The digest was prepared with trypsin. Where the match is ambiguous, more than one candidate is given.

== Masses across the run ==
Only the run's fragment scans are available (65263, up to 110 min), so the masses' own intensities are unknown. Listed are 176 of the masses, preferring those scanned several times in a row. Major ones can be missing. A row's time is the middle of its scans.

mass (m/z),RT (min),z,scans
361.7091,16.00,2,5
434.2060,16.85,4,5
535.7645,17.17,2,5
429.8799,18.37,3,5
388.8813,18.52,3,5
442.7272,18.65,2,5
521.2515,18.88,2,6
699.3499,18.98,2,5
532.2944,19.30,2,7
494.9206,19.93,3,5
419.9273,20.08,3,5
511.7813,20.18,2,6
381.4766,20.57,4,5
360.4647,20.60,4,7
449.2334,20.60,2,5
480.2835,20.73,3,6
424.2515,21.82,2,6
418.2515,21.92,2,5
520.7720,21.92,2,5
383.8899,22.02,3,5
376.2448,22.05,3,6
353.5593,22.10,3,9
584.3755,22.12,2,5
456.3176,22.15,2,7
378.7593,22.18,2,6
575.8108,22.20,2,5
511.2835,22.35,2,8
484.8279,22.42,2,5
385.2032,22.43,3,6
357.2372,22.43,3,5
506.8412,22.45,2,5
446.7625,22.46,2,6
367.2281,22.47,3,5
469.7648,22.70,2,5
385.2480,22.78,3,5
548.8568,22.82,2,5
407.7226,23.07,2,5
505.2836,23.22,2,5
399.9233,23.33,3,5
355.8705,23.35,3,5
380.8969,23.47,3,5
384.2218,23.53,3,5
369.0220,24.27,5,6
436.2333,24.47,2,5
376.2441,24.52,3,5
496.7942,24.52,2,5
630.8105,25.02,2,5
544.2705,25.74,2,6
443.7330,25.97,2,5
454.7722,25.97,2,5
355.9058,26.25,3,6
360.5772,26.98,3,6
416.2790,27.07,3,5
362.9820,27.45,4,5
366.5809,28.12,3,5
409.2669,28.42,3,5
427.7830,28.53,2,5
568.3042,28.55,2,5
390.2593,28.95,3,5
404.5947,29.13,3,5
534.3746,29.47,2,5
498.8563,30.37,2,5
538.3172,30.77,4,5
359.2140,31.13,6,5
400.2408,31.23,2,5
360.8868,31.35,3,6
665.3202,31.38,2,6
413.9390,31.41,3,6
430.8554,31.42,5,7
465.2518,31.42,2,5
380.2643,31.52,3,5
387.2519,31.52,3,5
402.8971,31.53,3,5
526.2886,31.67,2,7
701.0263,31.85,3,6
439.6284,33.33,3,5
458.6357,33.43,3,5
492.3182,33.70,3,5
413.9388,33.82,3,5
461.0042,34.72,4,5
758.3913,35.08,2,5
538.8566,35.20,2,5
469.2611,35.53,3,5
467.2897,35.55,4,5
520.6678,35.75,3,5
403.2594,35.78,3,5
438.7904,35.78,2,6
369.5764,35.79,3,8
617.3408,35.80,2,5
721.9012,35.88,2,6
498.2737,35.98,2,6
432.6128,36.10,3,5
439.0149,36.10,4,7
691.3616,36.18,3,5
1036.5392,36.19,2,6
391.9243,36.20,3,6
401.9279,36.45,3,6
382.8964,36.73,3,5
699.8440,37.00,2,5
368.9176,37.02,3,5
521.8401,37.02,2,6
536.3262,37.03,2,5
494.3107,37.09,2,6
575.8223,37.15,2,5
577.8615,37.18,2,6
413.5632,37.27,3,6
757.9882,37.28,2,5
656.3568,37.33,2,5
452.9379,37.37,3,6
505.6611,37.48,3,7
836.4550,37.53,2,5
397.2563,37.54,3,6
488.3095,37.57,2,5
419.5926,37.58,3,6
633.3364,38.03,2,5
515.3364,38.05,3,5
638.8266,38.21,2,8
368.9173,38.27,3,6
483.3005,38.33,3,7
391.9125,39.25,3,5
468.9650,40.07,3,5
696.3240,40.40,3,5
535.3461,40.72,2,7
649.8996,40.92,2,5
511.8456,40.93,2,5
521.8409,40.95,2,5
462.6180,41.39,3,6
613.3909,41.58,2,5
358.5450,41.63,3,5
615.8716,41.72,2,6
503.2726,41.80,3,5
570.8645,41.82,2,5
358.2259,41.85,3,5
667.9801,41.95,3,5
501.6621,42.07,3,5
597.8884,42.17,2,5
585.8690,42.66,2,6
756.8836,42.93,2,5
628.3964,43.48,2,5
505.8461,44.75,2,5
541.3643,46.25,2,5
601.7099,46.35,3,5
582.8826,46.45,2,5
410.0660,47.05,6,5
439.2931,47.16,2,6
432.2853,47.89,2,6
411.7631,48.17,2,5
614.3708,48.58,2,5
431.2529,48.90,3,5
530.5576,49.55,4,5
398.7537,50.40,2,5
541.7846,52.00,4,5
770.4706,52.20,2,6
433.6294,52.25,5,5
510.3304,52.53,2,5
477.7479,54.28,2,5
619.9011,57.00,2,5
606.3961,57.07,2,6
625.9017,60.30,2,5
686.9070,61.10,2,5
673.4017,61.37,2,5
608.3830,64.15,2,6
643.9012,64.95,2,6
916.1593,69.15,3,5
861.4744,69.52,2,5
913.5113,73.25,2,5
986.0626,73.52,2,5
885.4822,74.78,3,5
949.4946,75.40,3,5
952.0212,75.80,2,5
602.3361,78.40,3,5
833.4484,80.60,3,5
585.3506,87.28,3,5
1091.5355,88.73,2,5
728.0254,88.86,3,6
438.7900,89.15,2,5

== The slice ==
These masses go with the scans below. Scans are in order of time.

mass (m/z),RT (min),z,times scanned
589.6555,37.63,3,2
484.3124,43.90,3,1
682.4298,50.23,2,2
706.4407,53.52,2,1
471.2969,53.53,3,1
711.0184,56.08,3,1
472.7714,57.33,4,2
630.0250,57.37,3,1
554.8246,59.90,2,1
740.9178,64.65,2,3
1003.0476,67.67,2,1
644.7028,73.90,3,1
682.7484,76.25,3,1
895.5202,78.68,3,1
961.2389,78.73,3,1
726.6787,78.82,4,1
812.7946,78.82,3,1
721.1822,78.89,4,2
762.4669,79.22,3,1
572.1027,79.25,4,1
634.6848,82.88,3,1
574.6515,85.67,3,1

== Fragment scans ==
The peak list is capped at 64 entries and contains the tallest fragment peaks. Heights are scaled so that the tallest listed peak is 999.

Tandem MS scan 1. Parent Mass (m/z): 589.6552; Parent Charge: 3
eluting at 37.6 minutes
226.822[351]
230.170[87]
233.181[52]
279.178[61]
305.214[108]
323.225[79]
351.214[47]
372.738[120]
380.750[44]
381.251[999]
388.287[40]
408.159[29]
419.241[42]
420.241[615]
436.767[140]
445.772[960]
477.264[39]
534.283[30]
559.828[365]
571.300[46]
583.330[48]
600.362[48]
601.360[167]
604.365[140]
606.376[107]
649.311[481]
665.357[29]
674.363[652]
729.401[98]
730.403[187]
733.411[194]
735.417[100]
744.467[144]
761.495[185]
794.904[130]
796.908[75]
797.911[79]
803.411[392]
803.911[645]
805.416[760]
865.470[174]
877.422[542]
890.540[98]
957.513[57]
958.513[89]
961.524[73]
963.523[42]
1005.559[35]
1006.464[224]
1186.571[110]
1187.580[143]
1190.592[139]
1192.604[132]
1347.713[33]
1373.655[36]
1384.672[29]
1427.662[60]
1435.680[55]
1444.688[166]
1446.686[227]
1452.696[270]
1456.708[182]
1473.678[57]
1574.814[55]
Annotation: 761.495 -> y(4); 381.251 -> y(4)++; 890.540 -> y(5) +E; 445.772 -> y(5)++; 1005.559 -> y(6) +D; 559.828 -> y(7)++ +I; 1347.713 -> y(10) +GGD; 674.363 -> y(10)++; 420.241 -> b(1) +[+304.2071]-N[+0.9840]; 477.264 -> b(2) +G; 534.283 -> b(3) +G; 649.311 -> b(4) +D; 877.422 -> b(6) +ID; 1006.464 -> b(7) +E; 744.467 -> y(4)-NH3; 372.738 -> y(4)-NH3++; 436.767 -> y(5)-H2O++; 665.357 -> y(10)-H2O++; 305.214 -> whole tag
Suggested sequence: [+304.2071]-N[+0.9840]GGDIDEPGK[+304.2071]R
Est. probability: 99%

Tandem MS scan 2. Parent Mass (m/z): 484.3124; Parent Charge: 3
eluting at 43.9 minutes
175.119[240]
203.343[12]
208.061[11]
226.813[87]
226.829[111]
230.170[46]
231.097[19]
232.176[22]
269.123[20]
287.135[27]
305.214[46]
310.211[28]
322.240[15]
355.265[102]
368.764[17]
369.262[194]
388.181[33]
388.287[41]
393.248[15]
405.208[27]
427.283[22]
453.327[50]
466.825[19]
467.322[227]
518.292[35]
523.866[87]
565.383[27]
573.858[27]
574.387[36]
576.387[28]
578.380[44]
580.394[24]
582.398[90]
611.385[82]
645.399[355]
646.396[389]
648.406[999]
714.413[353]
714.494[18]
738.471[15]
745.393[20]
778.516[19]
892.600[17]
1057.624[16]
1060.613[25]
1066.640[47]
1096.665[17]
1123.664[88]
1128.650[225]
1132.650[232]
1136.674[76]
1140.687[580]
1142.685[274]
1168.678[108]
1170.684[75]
Annotation: 175.119 -> y(1) +R; 405.208 -> y(3) +TE; 518.292 -> y(4) +I; 714.413 -> y(6) +PV; 369.262 -> b(1)++ +[+304.2071]-K[+304.2071]; 467.322 -> b(3)++ +PV; 523.866 -> b(4)++ +I; 574.387 -> b(5)++ +T; 287.135 -> y(2)-NH3; 388.181 -> y(3)-NH3; 565.383 -> b(5)-H2O++; 310.211 -> int PVI; 305.214 -> whole tag
Suggested sequence: [+304.2071]-K[+304.2071]PVITER
Est. probability: 98%

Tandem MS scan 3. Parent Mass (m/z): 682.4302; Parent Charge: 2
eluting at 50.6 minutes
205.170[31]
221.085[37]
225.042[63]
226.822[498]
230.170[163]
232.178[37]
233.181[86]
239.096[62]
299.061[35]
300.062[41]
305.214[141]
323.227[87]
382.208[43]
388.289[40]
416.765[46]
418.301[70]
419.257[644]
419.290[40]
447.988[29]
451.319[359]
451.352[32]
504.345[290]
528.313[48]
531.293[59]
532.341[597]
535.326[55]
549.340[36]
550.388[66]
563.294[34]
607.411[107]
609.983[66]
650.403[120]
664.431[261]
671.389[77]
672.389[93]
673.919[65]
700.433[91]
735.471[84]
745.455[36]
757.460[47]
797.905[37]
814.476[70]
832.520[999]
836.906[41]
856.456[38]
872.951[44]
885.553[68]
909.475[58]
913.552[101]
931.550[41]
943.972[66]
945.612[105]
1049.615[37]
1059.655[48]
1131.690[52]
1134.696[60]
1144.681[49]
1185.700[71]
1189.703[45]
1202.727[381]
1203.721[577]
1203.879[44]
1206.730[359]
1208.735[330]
Annotation: 451.319 -> y(1) +K[+304.2071]; 550.388 -> y(2) +V; 607.411 -> y(3) +G; 664.431 -> y(4) +G; 735.471 -> y(5) +A; 832.520 -> y(6) +P; 416.765 -> y(6)++; 945.612 -> y(7) +L; 419.257 -> b(1) +[+304.2071]-N; 532.341 -> b(2) +L; 700.433 -> b(4) +PA; 757.460 -> b(5) +G; 814.476 -> b(6) +G; 913.552 -> b(7) +V; 504.345 -> a(2); 885.553 -> a(7); 673.919 -> precursor-NH3++; 382.208 -> int PAGGV; 305.214 -> whole tag
Suggested sequence: [+304.2071]-NLPAGGVK[+304.2071]
Est. probability: 98%

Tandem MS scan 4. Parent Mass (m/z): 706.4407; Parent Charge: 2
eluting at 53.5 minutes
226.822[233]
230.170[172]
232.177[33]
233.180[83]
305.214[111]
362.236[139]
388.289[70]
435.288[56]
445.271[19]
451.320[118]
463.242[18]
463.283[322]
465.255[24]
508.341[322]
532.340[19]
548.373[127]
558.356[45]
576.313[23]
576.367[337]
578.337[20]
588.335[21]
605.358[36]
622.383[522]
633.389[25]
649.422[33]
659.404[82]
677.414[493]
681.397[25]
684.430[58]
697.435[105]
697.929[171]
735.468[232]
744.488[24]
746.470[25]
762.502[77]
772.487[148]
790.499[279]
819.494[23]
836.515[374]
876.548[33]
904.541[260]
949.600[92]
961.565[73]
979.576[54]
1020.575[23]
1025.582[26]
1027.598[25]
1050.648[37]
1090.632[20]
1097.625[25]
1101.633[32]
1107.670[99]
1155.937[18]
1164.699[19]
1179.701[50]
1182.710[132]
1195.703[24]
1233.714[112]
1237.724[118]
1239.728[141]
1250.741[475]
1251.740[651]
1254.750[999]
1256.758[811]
Annotation: 451.320 -> y(1) +K[+304.2071]; 508.341 -> y(2) +G; 622.383 -> y(3) +N; 735.468 -> y(4) +I; 836.515 -> y(5) +T; 949.600 -> y(6) +I; 1050.648 -> y(7) +T; 362.236 -> b(1) +[+304.2071]-G; 463.283 -> b(2) +T; 576.367 -> b(3) +I; 677.414 -> b(4) +T; 790.499 -> b(5) +I; 904.541 -> b(6) +N; 961.565 -> b(7) +G; 605.358 -> y(3)-NH3; 819.494 -> y(5)-NH3; 445.271 -> b(2)-H2O; 558.356 -> b(3)-H2O; 659.404 -> b(4)-H2O; 772.487 -> b(5)-H2O; 435.288 -> a(2); 548.373 -> a(3); 649.422 -> a(4); 762.502 -> a(5); 876.548 -> a(6); 697.435 -> precursor-H2O++; 697.929 -> precursor-NH3++; 305.214 -> whole tag
Suggested sequence: [+304.2071]-GTITINGK[+304.2071]
Est. probability: 99%

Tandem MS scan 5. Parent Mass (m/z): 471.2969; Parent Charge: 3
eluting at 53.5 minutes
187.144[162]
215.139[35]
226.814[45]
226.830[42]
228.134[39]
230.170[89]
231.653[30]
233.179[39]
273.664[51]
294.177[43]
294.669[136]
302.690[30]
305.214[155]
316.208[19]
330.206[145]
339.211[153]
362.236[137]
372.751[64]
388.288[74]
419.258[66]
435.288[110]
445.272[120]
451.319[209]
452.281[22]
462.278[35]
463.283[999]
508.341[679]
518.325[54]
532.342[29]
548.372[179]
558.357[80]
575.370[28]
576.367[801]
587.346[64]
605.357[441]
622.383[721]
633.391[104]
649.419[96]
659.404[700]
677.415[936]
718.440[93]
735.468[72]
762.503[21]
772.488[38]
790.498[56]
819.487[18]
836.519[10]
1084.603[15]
Same neutral mass as scan 4, at another charge and at about the same time. Recurring here: scan 4's b(3), b(4), b(5), y(1), y(2), y(3), y(4) and y(5).
Annotation: 451.319 -> y(1) +K[+304.2071]; 508.341 -> y(2) +G; 622.383 -> y(3) +N; 735.468 -> y(4) +I; 836.519 -> y(5) +T; 362.236 -> b(1) +[+304.2071]-G; 463.283 -> b(2) +T; 576.367 -> b(3) +I; 677.415 -> b(4) +T; 790.498 -> b(5) +I; 605.357 -> y(3)-NH3; 718.440 -> y(4)-NH3; 819.487 -> y(5)-NH3; 445.272 -> b(2)-H2O; 558.357 -> b(3)-H2O; 659.404 -> b(4)-H2O; 772.488 -> b(5)-H2O; 435.288 -> a(2); 548.372 -> a(3); 649.419 -> a(4); 762.503 -> a(5); 187.144 -> int TI-CO; 215.139 -> int TI; 228.134 -> int IN; 305.214 -> whole tag
Suggested sequence: [+304.2071]-GTITINGK[+304.2071]
Est. probability: 99%

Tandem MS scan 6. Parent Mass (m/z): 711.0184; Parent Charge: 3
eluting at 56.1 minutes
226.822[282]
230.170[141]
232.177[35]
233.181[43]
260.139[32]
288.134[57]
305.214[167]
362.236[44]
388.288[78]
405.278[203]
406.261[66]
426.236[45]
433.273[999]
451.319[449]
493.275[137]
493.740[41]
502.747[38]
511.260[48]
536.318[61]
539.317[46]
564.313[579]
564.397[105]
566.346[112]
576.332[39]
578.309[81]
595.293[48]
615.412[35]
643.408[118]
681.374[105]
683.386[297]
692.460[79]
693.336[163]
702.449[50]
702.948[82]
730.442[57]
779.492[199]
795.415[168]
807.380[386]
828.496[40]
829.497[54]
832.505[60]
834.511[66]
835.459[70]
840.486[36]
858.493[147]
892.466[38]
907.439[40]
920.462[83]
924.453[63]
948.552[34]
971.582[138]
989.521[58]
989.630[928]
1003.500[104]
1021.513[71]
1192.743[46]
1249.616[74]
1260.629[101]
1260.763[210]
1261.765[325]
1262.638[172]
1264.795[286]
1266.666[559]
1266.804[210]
Annotation: 451.319 -> y(1) +K[+304.2071]; 566.346 -> y(2) +D; 681.374 -> y(3) +D; 795.415 -> y(4) +N; 924.453 -> y(5) +E; 406.261 -> b(1) +[+304.2071]-T; 578.309 -> b(3) +GD; 693.336 -> b(4) +D; 807.380 -> b(5) +N; 920.462 -> b(6) +I; 1021.513 -> b(7) +T; 907.439 -> y(5)-NH3; 1003.500 -> b(7)-H2O; 892.466 -> a(6); 305.214 -> whole tag
Suggested sequence: [+304.2071]-TGDDNITWENDDK[+304.2071]
Est. probability: 99%
Probable second peptide in the scan: [+304.2071]-QPLSQIK[+304.2071]/2 at m/z 711.45, with 643.408 -> b(3); 692.460 -> y(3); 730.442 -> b(4); 779.492 -> y(4); 858.493 -> b(5); 971.582 -> b(6); 989.630 -> y(6)

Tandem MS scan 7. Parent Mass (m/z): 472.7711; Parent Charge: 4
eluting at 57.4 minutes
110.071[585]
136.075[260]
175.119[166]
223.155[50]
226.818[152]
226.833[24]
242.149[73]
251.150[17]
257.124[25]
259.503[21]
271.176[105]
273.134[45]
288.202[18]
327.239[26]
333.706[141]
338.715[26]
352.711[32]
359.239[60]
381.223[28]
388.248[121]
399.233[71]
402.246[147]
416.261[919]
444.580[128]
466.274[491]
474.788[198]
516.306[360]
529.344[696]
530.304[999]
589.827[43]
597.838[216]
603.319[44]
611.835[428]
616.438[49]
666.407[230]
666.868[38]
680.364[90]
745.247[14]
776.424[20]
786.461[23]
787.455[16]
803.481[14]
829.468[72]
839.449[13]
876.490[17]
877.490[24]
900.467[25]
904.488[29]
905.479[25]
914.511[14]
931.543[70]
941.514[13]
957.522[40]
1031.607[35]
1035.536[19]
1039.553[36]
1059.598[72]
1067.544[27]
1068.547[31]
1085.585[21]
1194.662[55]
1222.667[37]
Annotation: 175.119 -> y(1) +R; 288.202 -> y(2) +L; 359.239 -> y(3) +A; 416.261 -> y(4) +G; 529.344 -> y(5) +I; 666.407 -> y(6) +H; 333.706 -> y(6)++; 829.468 -> y(7) +Y; 957.522 -> y(8) +Q; 1085.585 -> y(9) +Q; 352.711 -> b(3)++ +[+304.2071]-RGW; 803.481 -> b(4) +V; 402.246 -> b(4)++; 931.543 -> b(5) +Q; 466.274 -> b(5)++; 1059.598 -> b(6) +Q; 530.304 -> b(6)++; 1222.667 -> b(7) +Y; 611.835 -> b(7)++; 680.364 -> b(8)++ +H; 271.176 -> y(2)-NH3; 399.233 -> y(4)-NH3; 1068.547 -> y(9)-NH3; 786.461 -> b(4)-NH3; 914.511 -> b(5)-NH3; 603.319 -> b(7)-NH3++; 1031.607 -> a(6); 1194.662 -> a(7); 223.155 -> int HI-CO; 242.149 -> int IGA; 251.150 -> int HI; 257.124 -> int QQ; 110.071 -> imm. H; 136.075 -> imm. Y
Suggested sequence: [+304.2071]-RGWVQQYHIGALR
Est. probability: 99%

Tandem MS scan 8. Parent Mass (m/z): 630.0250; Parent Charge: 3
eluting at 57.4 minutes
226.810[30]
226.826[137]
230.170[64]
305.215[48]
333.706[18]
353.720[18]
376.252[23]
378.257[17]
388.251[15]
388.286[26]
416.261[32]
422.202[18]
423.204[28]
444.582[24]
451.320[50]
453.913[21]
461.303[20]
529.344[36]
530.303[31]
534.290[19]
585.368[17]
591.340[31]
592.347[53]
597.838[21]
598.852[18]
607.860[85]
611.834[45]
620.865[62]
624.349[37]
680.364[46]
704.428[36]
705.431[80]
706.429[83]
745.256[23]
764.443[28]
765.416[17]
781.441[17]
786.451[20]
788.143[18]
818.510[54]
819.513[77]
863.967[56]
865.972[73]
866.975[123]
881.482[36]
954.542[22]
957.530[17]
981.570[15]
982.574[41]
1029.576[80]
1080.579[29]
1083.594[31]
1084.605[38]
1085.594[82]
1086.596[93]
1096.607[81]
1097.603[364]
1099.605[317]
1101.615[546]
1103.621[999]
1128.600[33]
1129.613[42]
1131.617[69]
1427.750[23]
Same neutral mass as scan 7, at another charge and at about the same time. Recurring here: that scan's b(6)++, b(7)++, b(8)++, y(4), y(5), y(6)++ and y(8).
Annotation: 416.261 -> y(4); 529.344 -> y(5) +I; 333.706 -> y(6)++ +H; 957.530 -> y(8) +QY; 1427.750 -> y(12); 530.303 -> b(6)++; 611.834 -> b(7)++ +Y; 680.364 -> b(8)++ +H; 765.416 -> b(10)++ +IG; 786.451 -> b(4)-NH3; 624.349 -> precursor-NH3+++; 305.215 -> whole tag
Suggested sequence: [+304.2071]-RGWVQQYHIGALR
Est. probability: 90%

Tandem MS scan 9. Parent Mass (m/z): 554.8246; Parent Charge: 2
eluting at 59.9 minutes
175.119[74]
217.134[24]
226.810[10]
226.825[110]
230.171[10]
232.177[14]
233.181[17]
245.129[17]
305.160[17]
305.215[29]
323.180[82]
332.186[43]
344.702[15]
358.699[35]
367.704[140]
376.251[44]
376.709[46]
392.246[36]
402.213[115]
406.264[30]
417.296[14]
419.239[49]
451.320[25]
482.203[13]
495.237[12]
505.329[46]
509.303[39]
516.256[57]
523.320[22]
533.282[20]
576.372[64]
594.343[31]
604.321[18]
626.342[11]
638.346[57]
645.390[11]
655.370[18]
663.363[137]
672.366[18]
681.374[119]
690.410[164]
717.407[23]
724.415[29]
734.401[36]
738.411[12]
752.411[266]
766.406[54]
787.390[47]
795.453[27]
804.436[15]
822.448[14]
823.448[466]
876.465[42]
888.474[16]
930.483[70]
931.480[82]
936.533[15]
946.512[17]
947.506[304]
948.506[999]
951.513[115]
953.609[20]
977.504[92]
Annotation: 175.119 -> y(1) +R; 419.239 -> y(3) +PF; 533.282 -> y(4) +N; 604.321 -> y(5) +A; 717.407 -> y(6) +L; 392.246 -> b(1) +[+304.2071]-S; 505.329 -> b(2) +L; 576.372 -> b(3) +A; 690.410 -> b(4) +N; 305.160 -> y(2)-NH3; 402.213 -> y(3)-NH3; 516.256 -> y(4)-NH3; 305.215 -> whole tag
Suggested sequence: [+304.2071]-SLANPFR
Est. probability: 90%

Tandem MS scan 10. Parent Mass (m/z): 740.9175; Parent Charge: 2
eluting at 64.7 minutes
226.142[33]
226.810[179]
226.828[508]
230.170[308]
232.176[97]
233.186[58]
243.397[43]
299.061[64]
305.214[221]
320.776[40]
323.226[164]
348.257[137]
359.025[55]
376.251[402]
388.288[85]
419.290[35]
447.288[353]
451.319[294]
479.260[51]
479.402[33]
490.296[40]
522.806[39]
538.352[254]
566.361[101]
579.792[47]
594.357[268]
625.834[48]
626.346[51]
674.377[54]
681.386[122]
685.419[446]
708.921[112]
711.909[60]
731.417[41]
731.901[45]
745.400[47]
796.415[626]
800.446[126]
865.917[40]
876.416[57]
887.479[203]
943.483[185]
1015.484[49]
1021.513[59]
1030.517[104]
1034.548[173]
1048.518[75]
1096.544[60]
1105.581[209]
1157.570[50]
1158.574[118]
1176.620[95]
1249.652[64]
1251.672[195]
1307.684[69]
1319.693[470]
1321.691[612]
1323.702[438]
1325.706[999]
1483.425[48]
Annotation: 451.319 -> y(1) +K[+304.2071]; 538.352 -> y(2) +S; 685.419 -> y(3) +F; 800.446 -> y(4) +D; 887.479 -> y(5) +S; 1034.548 -> y(6) +F; 1105.581 -> y(7) +A; 376.251 -> b(1) +[+304.2071]-A; 447.288 -> b(2) +A; 594.357 -> b(3) +F; 681.386 -> b(4) +S; 796.415 -> b(5) +D; 943.483 -> b(6) +F; 1030.517 -> b(7) +S; 348.257 -> a(1); 419.290 -> a(2); 566.361 -> a(3); 305.214 -> whole tag
Suggested sequence: [+304.2071]-AAFSDFSK[+304.2071]
Est. probability: 99%

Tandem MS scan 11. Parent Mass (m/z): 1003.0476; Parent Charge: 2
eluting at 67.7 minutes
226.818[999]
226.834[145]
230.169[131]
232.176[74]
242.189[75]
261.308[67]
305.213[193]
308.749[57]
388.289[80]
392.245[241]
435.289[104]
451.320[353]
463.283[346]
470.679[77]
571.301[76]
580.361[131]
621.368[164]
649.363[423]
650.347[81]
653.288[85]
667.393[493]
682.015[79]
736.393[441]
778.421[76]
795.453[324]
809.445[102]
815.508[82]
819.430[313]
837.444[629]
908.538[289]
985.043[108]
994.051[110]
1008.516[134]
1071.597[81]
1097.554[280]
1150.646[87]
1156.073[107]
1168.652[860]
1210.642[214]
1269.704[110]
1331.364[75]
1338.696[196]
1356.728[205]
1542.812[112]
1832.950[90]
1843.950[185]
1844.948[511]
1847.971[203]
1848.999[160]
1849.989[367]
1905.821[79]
Annotation: 451.320 -> y(1) +K[+304.2071]; 580.361 -> y(2) +E; 667.393 -> y(3) +S; 795.453 -> y(4) +Q; 908.538 -> y(5) +L; 1071.597 -> y(6) +Y; 1168.652 -> y(7) +P; 1269.704 -> y(8) +T; 1356.728 -> y(9) +S; 1542.812 -> y(10) +W; 392.245 -> b(1) +[+304.2071]-S; 463.283 -> b(2) +A; 649.363 -> b(3) +W; 736.393 -> b(4) +S; 837.444 -> b(5) +T; 1097.554 -> b(7) +PY; 1210.642 -> b(8) +L; 1338.696 -> b(9) +Q; 778.421 -> y(4)-NH3; 1150.646 -> y(7)-H2O; 819.430 -> b(5)-H2O; 435.289 -> a(2); 621.368 -> a(3); 809.445 -> a(5); 994.051 -> precursor-H2O++; 305.213 -> whole tag
Suggested sequence: [+304.2071]-SAWSTPYLQSEK[+304.2071]
Est. probability: 99%

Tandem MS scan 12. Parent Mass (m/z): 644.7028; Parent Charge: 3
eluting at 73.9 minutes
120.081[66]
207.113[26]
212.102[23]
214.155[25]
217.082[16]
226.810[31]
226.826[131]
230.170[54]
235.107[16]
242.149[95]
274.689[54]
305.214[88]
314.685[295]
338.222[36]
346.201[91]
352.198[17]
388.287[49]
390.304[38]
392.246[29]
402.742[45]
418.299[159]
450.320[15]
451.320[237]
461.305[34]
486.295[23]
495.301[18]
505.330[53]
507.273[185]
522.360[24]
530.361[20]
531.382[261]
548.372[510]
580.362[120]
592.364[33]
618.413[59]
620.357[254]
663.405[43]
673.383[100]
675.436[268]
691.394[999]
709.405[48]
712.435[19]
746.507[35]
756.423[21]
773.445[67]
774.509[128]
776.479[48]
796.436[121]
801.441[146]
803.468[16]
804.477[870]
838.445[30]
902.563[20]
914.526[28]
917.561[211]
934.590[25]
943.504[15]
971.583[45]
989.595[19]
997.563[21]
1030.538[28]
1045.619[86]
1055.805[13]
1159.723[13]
Annotation: 451.320 -> y(1) +K[+304.2071]; 580.362 -> y(2) +E; 709.405 -> y(3) +E; 796.436 -> y(4) +S; 943.504 -> y(5) +F; 1030.538 -> y(6) +S; 418.299 -> b(1) +[+304.2071]-I; 505.330 -> b(2) +S; 618.413 -> b(3) +I; 675.436 -> b(4) +G; 774.509 -> b(5) +V; 902.563 -> b(6) +Q; 989.595 -> b(7) +S; 691.394 -> y(3)-H2O; 346.201 -> y(3)-H2O++; 971.583 -> b(7)-H2O; 390.304 -> a(1); 746.507 -> a(5); 120.081 -> imm. F; 305.214 -> whole tag
Suggested sequence: [+304.2071]-ISIGVQSFSEEK[+304.2071]
Est. probability: 99%

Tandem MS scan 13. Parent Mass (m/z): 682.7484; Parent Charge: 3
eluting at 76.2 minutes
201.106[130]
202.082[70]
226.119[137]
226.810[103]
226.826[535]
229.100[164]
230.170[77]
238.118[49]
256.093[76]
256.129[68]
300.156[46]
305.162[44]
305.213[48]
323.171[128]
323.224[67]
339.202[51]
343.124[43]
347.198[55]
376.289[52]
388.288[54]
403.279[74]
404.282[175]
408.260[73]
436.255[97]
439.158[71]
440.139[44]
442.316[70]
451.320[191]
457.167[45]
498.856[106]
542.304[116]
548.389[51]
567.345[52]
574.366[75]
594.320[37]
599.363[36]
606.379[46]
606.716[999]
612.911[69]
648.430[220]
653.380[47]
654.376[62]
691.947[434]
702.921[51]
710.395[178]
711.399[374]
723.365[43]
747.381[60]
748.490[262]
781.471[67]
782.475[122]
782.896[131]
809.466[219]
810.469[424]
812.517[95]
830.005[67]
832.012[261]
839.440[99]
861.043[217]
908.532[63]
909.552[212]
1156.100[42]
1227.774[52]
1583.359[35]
Annotation: none
Suggested sequence: unassigned

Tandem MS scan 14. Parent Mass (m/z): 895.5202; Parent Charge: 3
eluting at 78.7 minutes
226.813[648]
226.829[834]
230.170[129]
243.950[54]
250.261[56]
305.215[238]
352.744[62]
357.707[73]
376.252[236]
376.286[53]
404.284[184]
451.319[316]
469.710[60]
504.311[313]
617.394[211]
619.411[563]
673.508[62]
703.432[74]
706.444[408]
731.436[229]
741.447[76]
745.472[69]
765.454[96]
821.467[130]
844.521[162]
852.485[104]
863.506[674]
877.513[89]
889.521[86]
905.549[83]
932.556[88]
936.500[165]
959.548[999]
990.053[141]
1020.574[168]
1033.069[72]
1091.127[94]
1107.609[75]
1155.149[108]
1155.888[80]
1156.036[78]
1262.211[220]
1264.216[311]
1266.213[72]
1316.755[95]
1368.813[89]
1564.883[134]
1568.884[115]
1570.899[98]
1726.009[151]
Annotation: 451.319 -> y(1) +K[+304.2071]; 619.411 -> y(3) +PA; 706.444 -> y(4) +S; 821.467 -> y(5) +D; 936.500 -> y(6) +D; 1368.813 -> y(7) +K[+304.2071]; 741.447 -> y(8)++ +L; 1726.009 -> y(10) +PF; 863.506 -> y(10)++; 1091.127 -> y(14)++; 1155.149 -> y(15)++ +Q; 376.252 -> b(1) +[+304.2071]-A; 504.311 -> b(2) +Q; 617.394 -> b(3) +I; 731.436 -> b(4) +N; 844.521 -> b(5) +I; 959.548 -> b(6) +D; 1316.755 -> b(9) +PFL; 932.556 -> b(11)++ +K[+304.2071]D; 990.053 -> b(12)++ +D; 889.521 -> precursor-H2O+++; 1020.574 -> int PFLK[+304.2071]DD; 305.215 -> whole tag
Suggested sequence: [+304.2071]-AQINIDPFLK[+304.2071]DDSPAK[+304.2071]
Est. probability: 99%

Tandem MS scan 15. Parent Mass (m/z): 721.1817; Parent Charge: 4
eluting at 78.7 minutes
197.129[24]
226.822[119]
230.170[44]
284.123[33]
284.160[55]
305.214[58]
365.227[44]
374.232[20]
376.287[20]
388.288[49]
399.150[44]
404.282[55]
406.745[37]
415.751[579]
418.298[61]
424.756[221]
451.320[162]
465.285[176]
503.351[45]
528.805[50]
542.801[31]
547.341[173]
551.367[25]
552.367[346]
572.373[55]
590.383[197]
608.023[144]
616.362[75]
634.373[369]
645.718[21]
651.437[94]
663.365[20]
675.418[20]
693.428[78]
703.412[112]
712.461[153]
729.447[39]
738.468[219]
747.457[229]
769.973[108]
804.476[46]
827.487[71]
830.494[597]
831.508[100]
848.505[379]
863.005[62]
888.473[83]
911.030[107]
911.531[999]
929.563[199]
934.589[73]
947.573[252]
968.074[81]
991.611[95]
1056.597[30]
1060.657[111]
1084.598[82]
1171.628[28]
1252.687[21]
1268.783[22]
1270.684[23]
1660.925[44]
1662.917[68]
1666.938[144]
Annotation: 451.320 -> y(1) +K[+304.2071]; 552.367 -> y(2) +T; 651.437 -> y(3) +V; 738.468 -> y(4) +S; 934.589 -> y(6) +PV; 991.611 -> y(7) +G; 712.461 -> y(8)++ +K[+304.2071]; 769.973 -> y(9)++ +D; 827.487 -> y(10)++ +D; 863.005 -> y(11)++ +A; 911.531 -> y(12)++ +P; 608.023 -> y(12)+++; 968.074 -> y(13)++ +L; 645.718 -> y(13)+++; 418.298 -> b(1) +[+304.2071]-L; 547.341 -> b(2) +E; 634.373 -> b(3) +S; 747.457 -> b(4) +I; 848.505 -> b(5) +T; 947.573 -> b(6) +V; 1060.657 -> b(7) +L; 616.362 -> b(3)-H2O; 729.447 -> b(4)-H2O; 830.494 -> b(5)-H2O; 929.563 -> b(6)-H2O; 197.129 -> int PV; 284.123 -> int PAD; 284.160 -> int PVS; 399.150 -> int PADD; 663.365 -> int DDK[+304.2071]; 888.473 -> int PADDK[+304.2071]G; 305.214 -> whole tag
Suggested sequence: [+304.2071]-LESITVLPADDK[+304.2071]GPVSVTK[+304.2071]
Est. probability: 99%

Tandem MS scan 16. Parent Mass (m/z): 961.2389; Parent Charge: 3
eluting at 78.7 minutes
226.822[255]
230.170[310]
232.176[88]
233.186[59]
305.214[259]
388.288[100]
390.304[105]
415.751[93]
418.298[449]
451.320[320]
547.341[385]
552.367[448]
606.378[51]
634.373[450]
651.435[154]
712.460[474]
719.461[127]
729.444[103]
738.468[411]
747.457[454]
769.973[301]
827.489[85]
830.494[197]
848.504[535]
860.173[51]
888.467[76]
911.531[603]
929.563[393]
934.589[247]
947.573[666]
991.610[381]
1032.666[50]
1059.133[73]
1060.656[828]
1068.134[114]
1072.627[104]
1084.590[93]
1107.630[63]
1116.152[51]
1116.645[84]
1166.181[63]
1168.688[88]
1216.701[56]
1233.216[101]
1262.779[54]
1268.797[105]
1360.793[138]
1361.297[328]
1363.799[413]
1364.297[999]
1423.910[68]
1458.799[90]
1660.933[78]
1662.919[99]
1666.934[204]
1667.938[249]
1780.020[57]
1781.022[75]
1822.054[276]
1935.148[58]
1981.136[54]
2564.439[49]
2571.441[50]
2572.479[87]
The same neutral mass as scan 15, at another charge and at about the same time. The peaks in common include scan 15's y(3), y(4), y(6), y(7), y(8)++, y(9)++, y(10)++ and y(12)++.
Annotation: 451.320 -> y(1) +K[+304.2071]; 552.367 -> y(2) +T; 651.435 -> y(3) +V; 738.468 -> y(4) +S; 934.589 -> y(6) +PV; 991.610 -> y(7) +G; 1423.910 -> y(8) +K[+304.2071]; 712.460 -> y(8)++; 769.973 -> y(9)++ +D; 827.489 -> y(10)++ +D; 1822.054 -> y(12) +PA; 911.531 -> y(12)++; 1935.148 -> y(13) +L; 1068.134 -> y(15)++ +TV; 418.298 -> b(1) +[+304.2071]-L; 547.341 -> b(2) +E; 634.373 -> b(3) +S; 747.457 -> b(4) +I; 848.504 -> b(5) +T; 947.573 -> b(6) +V; 1060.656 -> b(7) +L; 1458.799 -> b(11); 1072.627 -> b(15)++; 1116.152 -> b(16)++ +S; 1059.133 -> y(15)-H2O++; 729.444 -> b(4)-H2O; 830.494 -> b(5)-H2O; 929.563 -> b(6)-H2O; 1107.630 -> b(16)-NH3++; 390.304 -> a(1); 606.378 -> a(3); 719.461 -> a(4); 1032.666 -> a(7); 305.214 -> whole tag; 1116.645 -> b(16)++ isotope
Suggested sequence: [+304.2071]-LESITVLPADDK[+304.2071]GPVSVTK[+304.2071]
Est. probability: 99%

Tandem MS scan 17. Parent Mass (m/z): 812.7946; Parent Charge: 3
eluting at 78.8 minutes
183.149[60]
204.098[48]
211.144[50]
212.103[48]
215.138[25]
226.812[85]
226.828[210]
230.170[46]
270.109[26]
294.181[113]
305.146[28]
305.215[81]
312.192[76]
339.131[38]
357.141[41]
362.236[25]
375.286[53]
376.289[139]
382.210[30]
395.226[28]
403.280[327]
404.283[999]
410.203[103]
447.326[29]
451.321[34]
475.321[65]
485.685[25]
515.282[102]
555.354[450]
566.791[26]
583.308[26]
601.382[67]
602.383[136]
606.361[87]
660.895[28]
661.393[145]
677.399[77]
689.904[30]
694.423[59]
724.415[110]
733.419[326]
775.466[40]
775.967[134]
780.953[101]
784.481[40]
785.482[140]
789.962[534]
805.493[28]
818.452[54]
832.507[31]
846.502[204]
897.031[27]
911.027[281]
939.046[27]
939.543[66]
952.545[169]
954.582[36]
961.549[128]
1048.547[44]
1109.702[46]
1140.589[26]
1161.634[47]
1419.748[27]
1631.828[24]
Annotation: 204.098 -> y(2) +AN; 305.146 -> y(3) +T; 515.282 -> y(5) +PI; 362.236 -> b(1) +[+304.2071]-G; 475.321 -> b(2) +L; 606.361 -> b(3) +M; 677.399 -> b(4) +A; 1109.702 -> b(5) +K[+304.2071]; 555.354 -> b(5)++; 661.393 -> b(7)++ +PD; 689.904 -> b(8)++ +G; 733.419 -> b(9)++ +S; 789.962 -> b(10)++ +I; 846.502 -> b(11)++ +I; 911.027 -> b(12)++ +E; 961.549 -> b(13)++ +T; 724.415 -> b(9)-H2O++; 780.953 -> b(10)-H2O++; 952.545 -> b(13)-H2O++; 447.326 -> a(2); 183.149 -> int PI-CO; 211.144 -> int PI; 215.138 -> int IT; 270.109 -> int PDG; 294.181 -> int TPI-H2O; 312.192 -> int TPI; 357.141 -> int PDGS; 583.308 -> int PDGSII; 305.215 -> whole tag
Suggested sequence: [+304.2071]-GLMAK[+304.2071]PDGSIIETPITAN
Est. probability: 99%

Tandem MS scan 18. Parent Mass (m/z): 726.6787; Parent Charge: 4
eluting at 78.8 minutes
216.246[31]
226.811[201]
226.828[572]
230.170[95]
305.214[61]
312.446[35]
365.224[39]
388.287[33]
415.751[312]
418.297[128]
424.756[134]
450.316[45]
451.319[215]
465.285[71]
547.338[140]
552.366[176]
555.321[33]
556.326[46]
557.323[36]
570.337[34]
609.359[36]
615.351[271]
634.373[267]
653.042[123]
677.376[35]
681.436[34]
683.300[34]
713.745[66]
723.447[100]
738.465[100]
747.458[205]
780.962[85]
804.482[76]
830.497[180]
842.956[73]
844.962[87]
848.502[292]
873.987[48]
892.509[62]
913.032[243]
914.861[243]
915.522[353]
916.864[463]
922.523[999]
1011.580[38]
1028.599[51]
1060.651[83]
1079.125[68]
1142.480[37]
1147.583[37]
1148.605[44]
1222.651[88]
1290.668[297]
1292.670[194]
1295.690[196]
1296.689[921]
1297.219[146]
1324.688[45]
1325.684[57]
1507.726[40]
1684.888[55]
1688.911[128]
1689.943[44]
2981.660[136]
Relative to scan 15, this peptide measures about 21.99 Da heavier. The peaks in common include scan 15's b(2), b(3), b(4), b(5), b(7), y(1), y(2) and y(4). Moved by the same mass, divided by the ion's charge: that scan's y(9)++ to 780.962, y(11)++ to 873.987, y(12)++ to 922.523, y(12)+++ to 615.351, y(13)+++ to 653.042.
Annotation: 451.319 -> y(1) +K[+304.2071]; 552.366 -> y(2) +T; 738.465 -> y(4) +SV; 780.962 -> y(9)++; 873.987 -> y(11)++ +AD; 922.523 -> y(12)++ +P; 615.351 -> y(12)+++; 653.042 -> y(13)+++ +L; 1028.599 -> y(14)++ +V; 1079.125 -> y(15)++ +T; 418.297 -> b(1) +[+304.2071]-L; 547.338 -> b(2) +E; 634.373 -> b(3) +S; 747.458 -> b(4) +I; 848.502 -> b(5) +T; 1060.651 -> b(7) +VL; 830.497 -> b(5)-H2O; 305.214 -> whole tag
Suggested sequence: [+304.2071]-LESITVLPADDK[+304.2071]GPVSVTK[+304.2071], carrying a sodium ion in place of a proton (+21.982 Da) at an undetermined site
Est. probability: 90%

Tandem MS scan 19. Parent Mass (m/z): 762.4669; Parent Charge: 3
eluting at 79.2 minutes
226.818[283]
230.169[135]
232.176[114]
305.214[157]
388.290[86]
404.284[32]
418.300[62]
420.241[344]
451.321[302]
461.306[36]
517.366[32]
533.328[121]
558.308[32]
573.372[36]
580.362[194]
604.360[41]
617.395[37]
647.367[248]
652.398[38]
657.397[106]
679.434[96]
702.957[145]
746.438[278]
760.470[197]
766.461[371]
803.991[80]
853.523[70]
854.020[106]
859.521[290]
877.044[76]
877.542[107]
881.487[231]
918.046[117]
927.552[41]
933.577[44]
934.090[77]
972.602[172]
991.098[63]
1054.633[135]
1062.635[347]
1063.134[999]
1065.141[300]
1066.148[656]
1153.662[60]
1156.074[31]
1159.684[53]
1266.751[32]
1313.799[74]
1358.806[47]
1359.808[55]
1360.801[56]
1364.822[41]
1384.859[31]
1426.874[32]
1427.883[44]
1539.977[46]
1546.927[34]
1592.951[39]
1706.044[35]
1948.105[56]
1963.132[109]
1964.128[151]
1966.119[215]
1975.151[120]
Annotation: 451.321 -> y(1) +K[+304.2071]; 580.362 -> y(2) +E; 679.434 -> y(3) +V; 766.461 -> y(4) +S; 881.487 -> y(5) +D; 1313.799 -> y(6) +K[+304.2071]; 657.397 -> y(6)++; 1426.874 -> y(7) +I; 1539.977 -> y(8) +L; 877.044 -> y(10)++ +NV; 933.577 -> y(11)++ +I; 420.241 -> b(1) +[+304.2071]-D; 533.328 -> b(2) +I; 647.367 -> b(3) +N; 746.438 -> b(4) +V; 859.521 -> b(5) +L; 972.602 -> b(6) +I; 702.957 -> b(7)++ +K[+304.2071]; 760.470 -> b(8)++ +D; 803.991 -> b(9)++ +S; 1706.044 -> b(10) +V; 853.523 -> b(10)++; 918.046 -> b(11)++ +E; 305.214 -> whole tag; 854.020 -> b(10)++ isotope; 877.542 -> y(10)++ isotope; 1427.883 -> y(7) isotope
Suggested sequence: [+304.2071]-DINVLIK[+304.2071]DSVEK[+304.2071]
Est. probability: 99%

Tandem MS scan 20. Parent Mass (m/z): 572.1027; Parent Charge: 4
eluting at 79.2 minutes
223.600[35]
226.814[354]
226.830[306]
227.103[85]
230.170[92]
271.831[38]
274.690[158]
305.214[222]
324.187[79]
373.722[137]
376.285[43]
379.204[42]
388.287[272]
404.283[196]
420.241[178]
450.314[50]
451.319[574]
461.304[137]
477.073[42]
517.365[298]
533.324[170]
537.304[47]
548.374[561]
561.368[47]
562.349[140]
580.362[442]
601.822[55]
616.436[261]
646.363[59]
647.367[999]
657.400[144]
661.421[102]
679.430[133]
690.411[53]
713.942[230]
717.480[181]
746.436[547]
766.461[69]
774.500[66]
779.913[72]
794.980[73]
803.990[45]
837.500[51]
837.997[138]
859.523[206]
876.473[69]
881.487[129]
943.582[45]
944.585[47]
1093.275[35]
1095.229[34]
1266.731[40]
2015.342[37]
Same neutral mass as scan 19, at another charge and at about the same time. Recurring here: that scan's b(5), b(9)++, y(1), y(2), y(3), y(4), y(5) and y(6)++.
Annotation: 451.319 -> y(1) +K[+304.2071]; 580.362 -> y(2) +E; 679.430 -> y(3) +V; 766.461 -> y(4) +S; 881.487 -> y(5) +D; 657.400 -> y(6)++ +K[+304.2071]; 713.942 -> y(7)++ +I; 420.241 -> b(1) +[+304.2071]-D; 533.324 -> b(2) +I; 647.367 -> b(3) +N; 746.436 -> b(4) +V; 859.523 -> b(5) +L; 803.990 -> b(9)++; 562.349 -> y(2)-H2O; 661.421 -> y(3)-H2O; 794.980 -> b(9)-H2O++; 774.500 -> int LIK[+304.2071]D; 305.214 -> whole tag
Suggested sequence: [+304.2071]-DINVLIK[+304.2071]DSVEK[+304.2071]
Est. probability: 99%

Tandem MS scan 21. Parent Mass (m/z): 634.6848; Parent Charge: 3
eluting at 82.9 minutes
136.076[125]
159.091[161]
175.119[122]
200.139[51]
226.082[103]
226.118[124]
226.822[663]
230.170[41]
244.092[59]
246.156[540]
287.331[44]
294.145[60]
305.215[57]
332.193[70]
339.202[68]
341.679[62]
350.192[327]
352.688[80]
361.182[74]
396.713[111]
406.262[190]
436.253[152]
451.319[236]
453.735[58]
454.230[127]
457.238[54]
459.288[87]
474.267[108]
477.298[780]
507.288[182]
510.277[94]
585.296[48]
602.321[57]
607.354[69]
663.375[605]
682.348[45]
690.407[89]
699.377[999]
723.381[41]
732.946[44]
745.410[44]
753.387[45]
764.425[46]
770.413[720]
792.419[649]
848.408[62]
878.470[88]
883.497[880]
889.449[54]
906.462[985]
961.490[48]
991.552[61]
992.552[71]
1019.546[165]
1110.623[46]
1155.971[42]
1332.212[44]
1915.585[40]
Annotation: 175.119 -> y(1) +R; 246.156 -> y(2) +A; 361.182 -> y(3) +D; 474.267 -> y(4) +L; 602.321 -> y(5) +Q; 699.377 -> y(6) +P; 350.192 -> y(6)++; 770.413 -> y(7) +A; 883.497 -> y(8) +I; 1110.623 -> y(10) +NI; 406.262 -> b(1) +[+304.2071]-T; 477.298 -> b(2) +A; 663.375 -> b(3) +W; 792.419 -> b(4) +E; 906.462 -> b(5) +N; 1019.546 -> b(6) +I; 457.238 -> y(4)-NH3; 585.296 -> y(5)-NH3; 682.348 -> y(6)-NH3; 341.679 -> y(6)-NH3++; 753.387 -> y(7)-NH3; 459.288 -> b(2)-H2O; 764.425 -> a(4); 878.470 -> a(5); 991.552 -> a(6); 226.082 -> int EN-H2O; 226.118 -> int PQ; 244.092 -> int EN; 339.202 -> int PQL; 454.230 -> int PQLD; 159.091 -> imm. W; 305.215 -> whole tag; 992.552 -> a(6) isotope
Suggested sequence: [+304.2071]-TAWENIIAPQLDAR
Est. probability: 99%

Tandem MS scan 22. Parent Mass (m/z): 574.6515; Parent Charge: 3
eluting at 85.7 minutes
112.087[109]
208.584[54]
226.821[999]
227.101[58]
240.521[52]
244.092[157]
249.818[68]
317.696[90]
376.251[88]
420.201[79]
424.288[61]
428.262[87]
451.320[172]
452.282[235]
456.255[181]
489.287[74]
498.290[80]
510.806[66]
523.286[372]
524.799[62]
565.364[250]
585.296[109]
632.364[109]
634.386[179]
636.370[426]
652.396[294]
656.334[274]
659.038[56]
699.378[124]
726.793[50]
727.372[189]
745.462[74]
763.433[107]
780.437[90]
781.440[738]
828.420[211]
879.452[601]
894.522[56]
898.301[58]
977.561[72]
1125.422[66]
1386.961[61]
Annotation: 456.255 -> y(4); 585.296 -> y(5) +E; 656.334 -> y(6) +A; 727.372 -> y(7) +A; 828.420 -> y(8) +T; 452.282 -> b(1) +[+304.2071]-F; 565.364 -> b(2) +L; 652.396 -> b(3) +S; 781.440 -> b(4) +E; 894.522 -> b(5) +L; 634.386 -> b(3)-H2O; 763.433 -> b(4)-H2O; 977.561 -> b(6)-H2O; 424.288 -> a(1); 112.087 -> imm. R-NH3
Suggested sequence: [+304.2071]-FLSELTAAEGLE[-18.0106]R
Est. probability: 85%
Competing matches: something else (15%)

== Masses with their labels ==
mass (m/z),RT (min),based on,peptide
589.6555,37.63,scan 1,[+304.2071]-N[+0.9840]GGDIDEPGK[+304.2071]R
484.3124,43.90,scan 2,[+304.2071]-K[+304.2071]PVITER
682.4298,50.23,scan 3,[+304.2071]-NLPAGGVK[+304.2071]
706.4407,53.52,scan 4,[+304.2071]-GTITINGK[+304.2071]
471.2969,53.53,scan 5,[+304.2071]-GTITINGK[+304.2071]
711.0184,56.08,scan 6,[+304.2071]-TGDDNITWENDDK[+304.2071]
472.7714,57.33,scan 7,[+304.2071]-RGWVQQYHIGALR
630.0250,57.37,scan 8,[+304.2071]-RGWVQQYHIGALR
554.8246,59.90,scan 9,[+304.2071]-SLANPFR
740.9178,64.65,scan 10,[+304.2071]-AAFSDFSK[+304.2071]
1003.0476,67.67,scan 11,[+304.2071]-SAWSTPYLQSEK[+304.2071]
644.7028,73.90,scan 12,[+304.2071]-ISIGVQSFSEEK[+304.2071]
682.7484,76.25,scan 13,unknown
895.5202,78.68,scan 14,[+304.2071]-AQINIDPFLK[+304.2071]DDSPAK[+304.2071]
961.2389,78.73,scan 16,[+304.2071]-LESITVLPADDK[+304.2071]GPVSVTK[+304.2071]
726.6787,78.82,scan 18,[+304.2071]-LESITVLPADDK[+304.2071]GPVSVTK[+304.2071] with a sodium ion in place of a proton (+21.982 Da) (unlocalised)
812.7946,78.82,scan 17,[+304.2071]-GLMAK[+304.2071]PDGSIIETPITAN
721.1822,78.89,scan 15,[+304.2071]-LESITVLPADDK[+304.2071]GPVSVTK[+304.2071]
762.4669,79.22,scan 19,[+304.2071]-DINVLIK[+304.2071]DSVEK[+304.2071]
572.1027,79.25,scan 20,[+304.2071]-DINVLIK[+304.2071]DSVEK[+304.2071]
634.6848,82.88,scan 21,[+304.2071]-TAWENIIAPQLDAR
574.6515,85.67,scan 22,[+304.2071]-FLSELTAAEGLE[-18.0106]R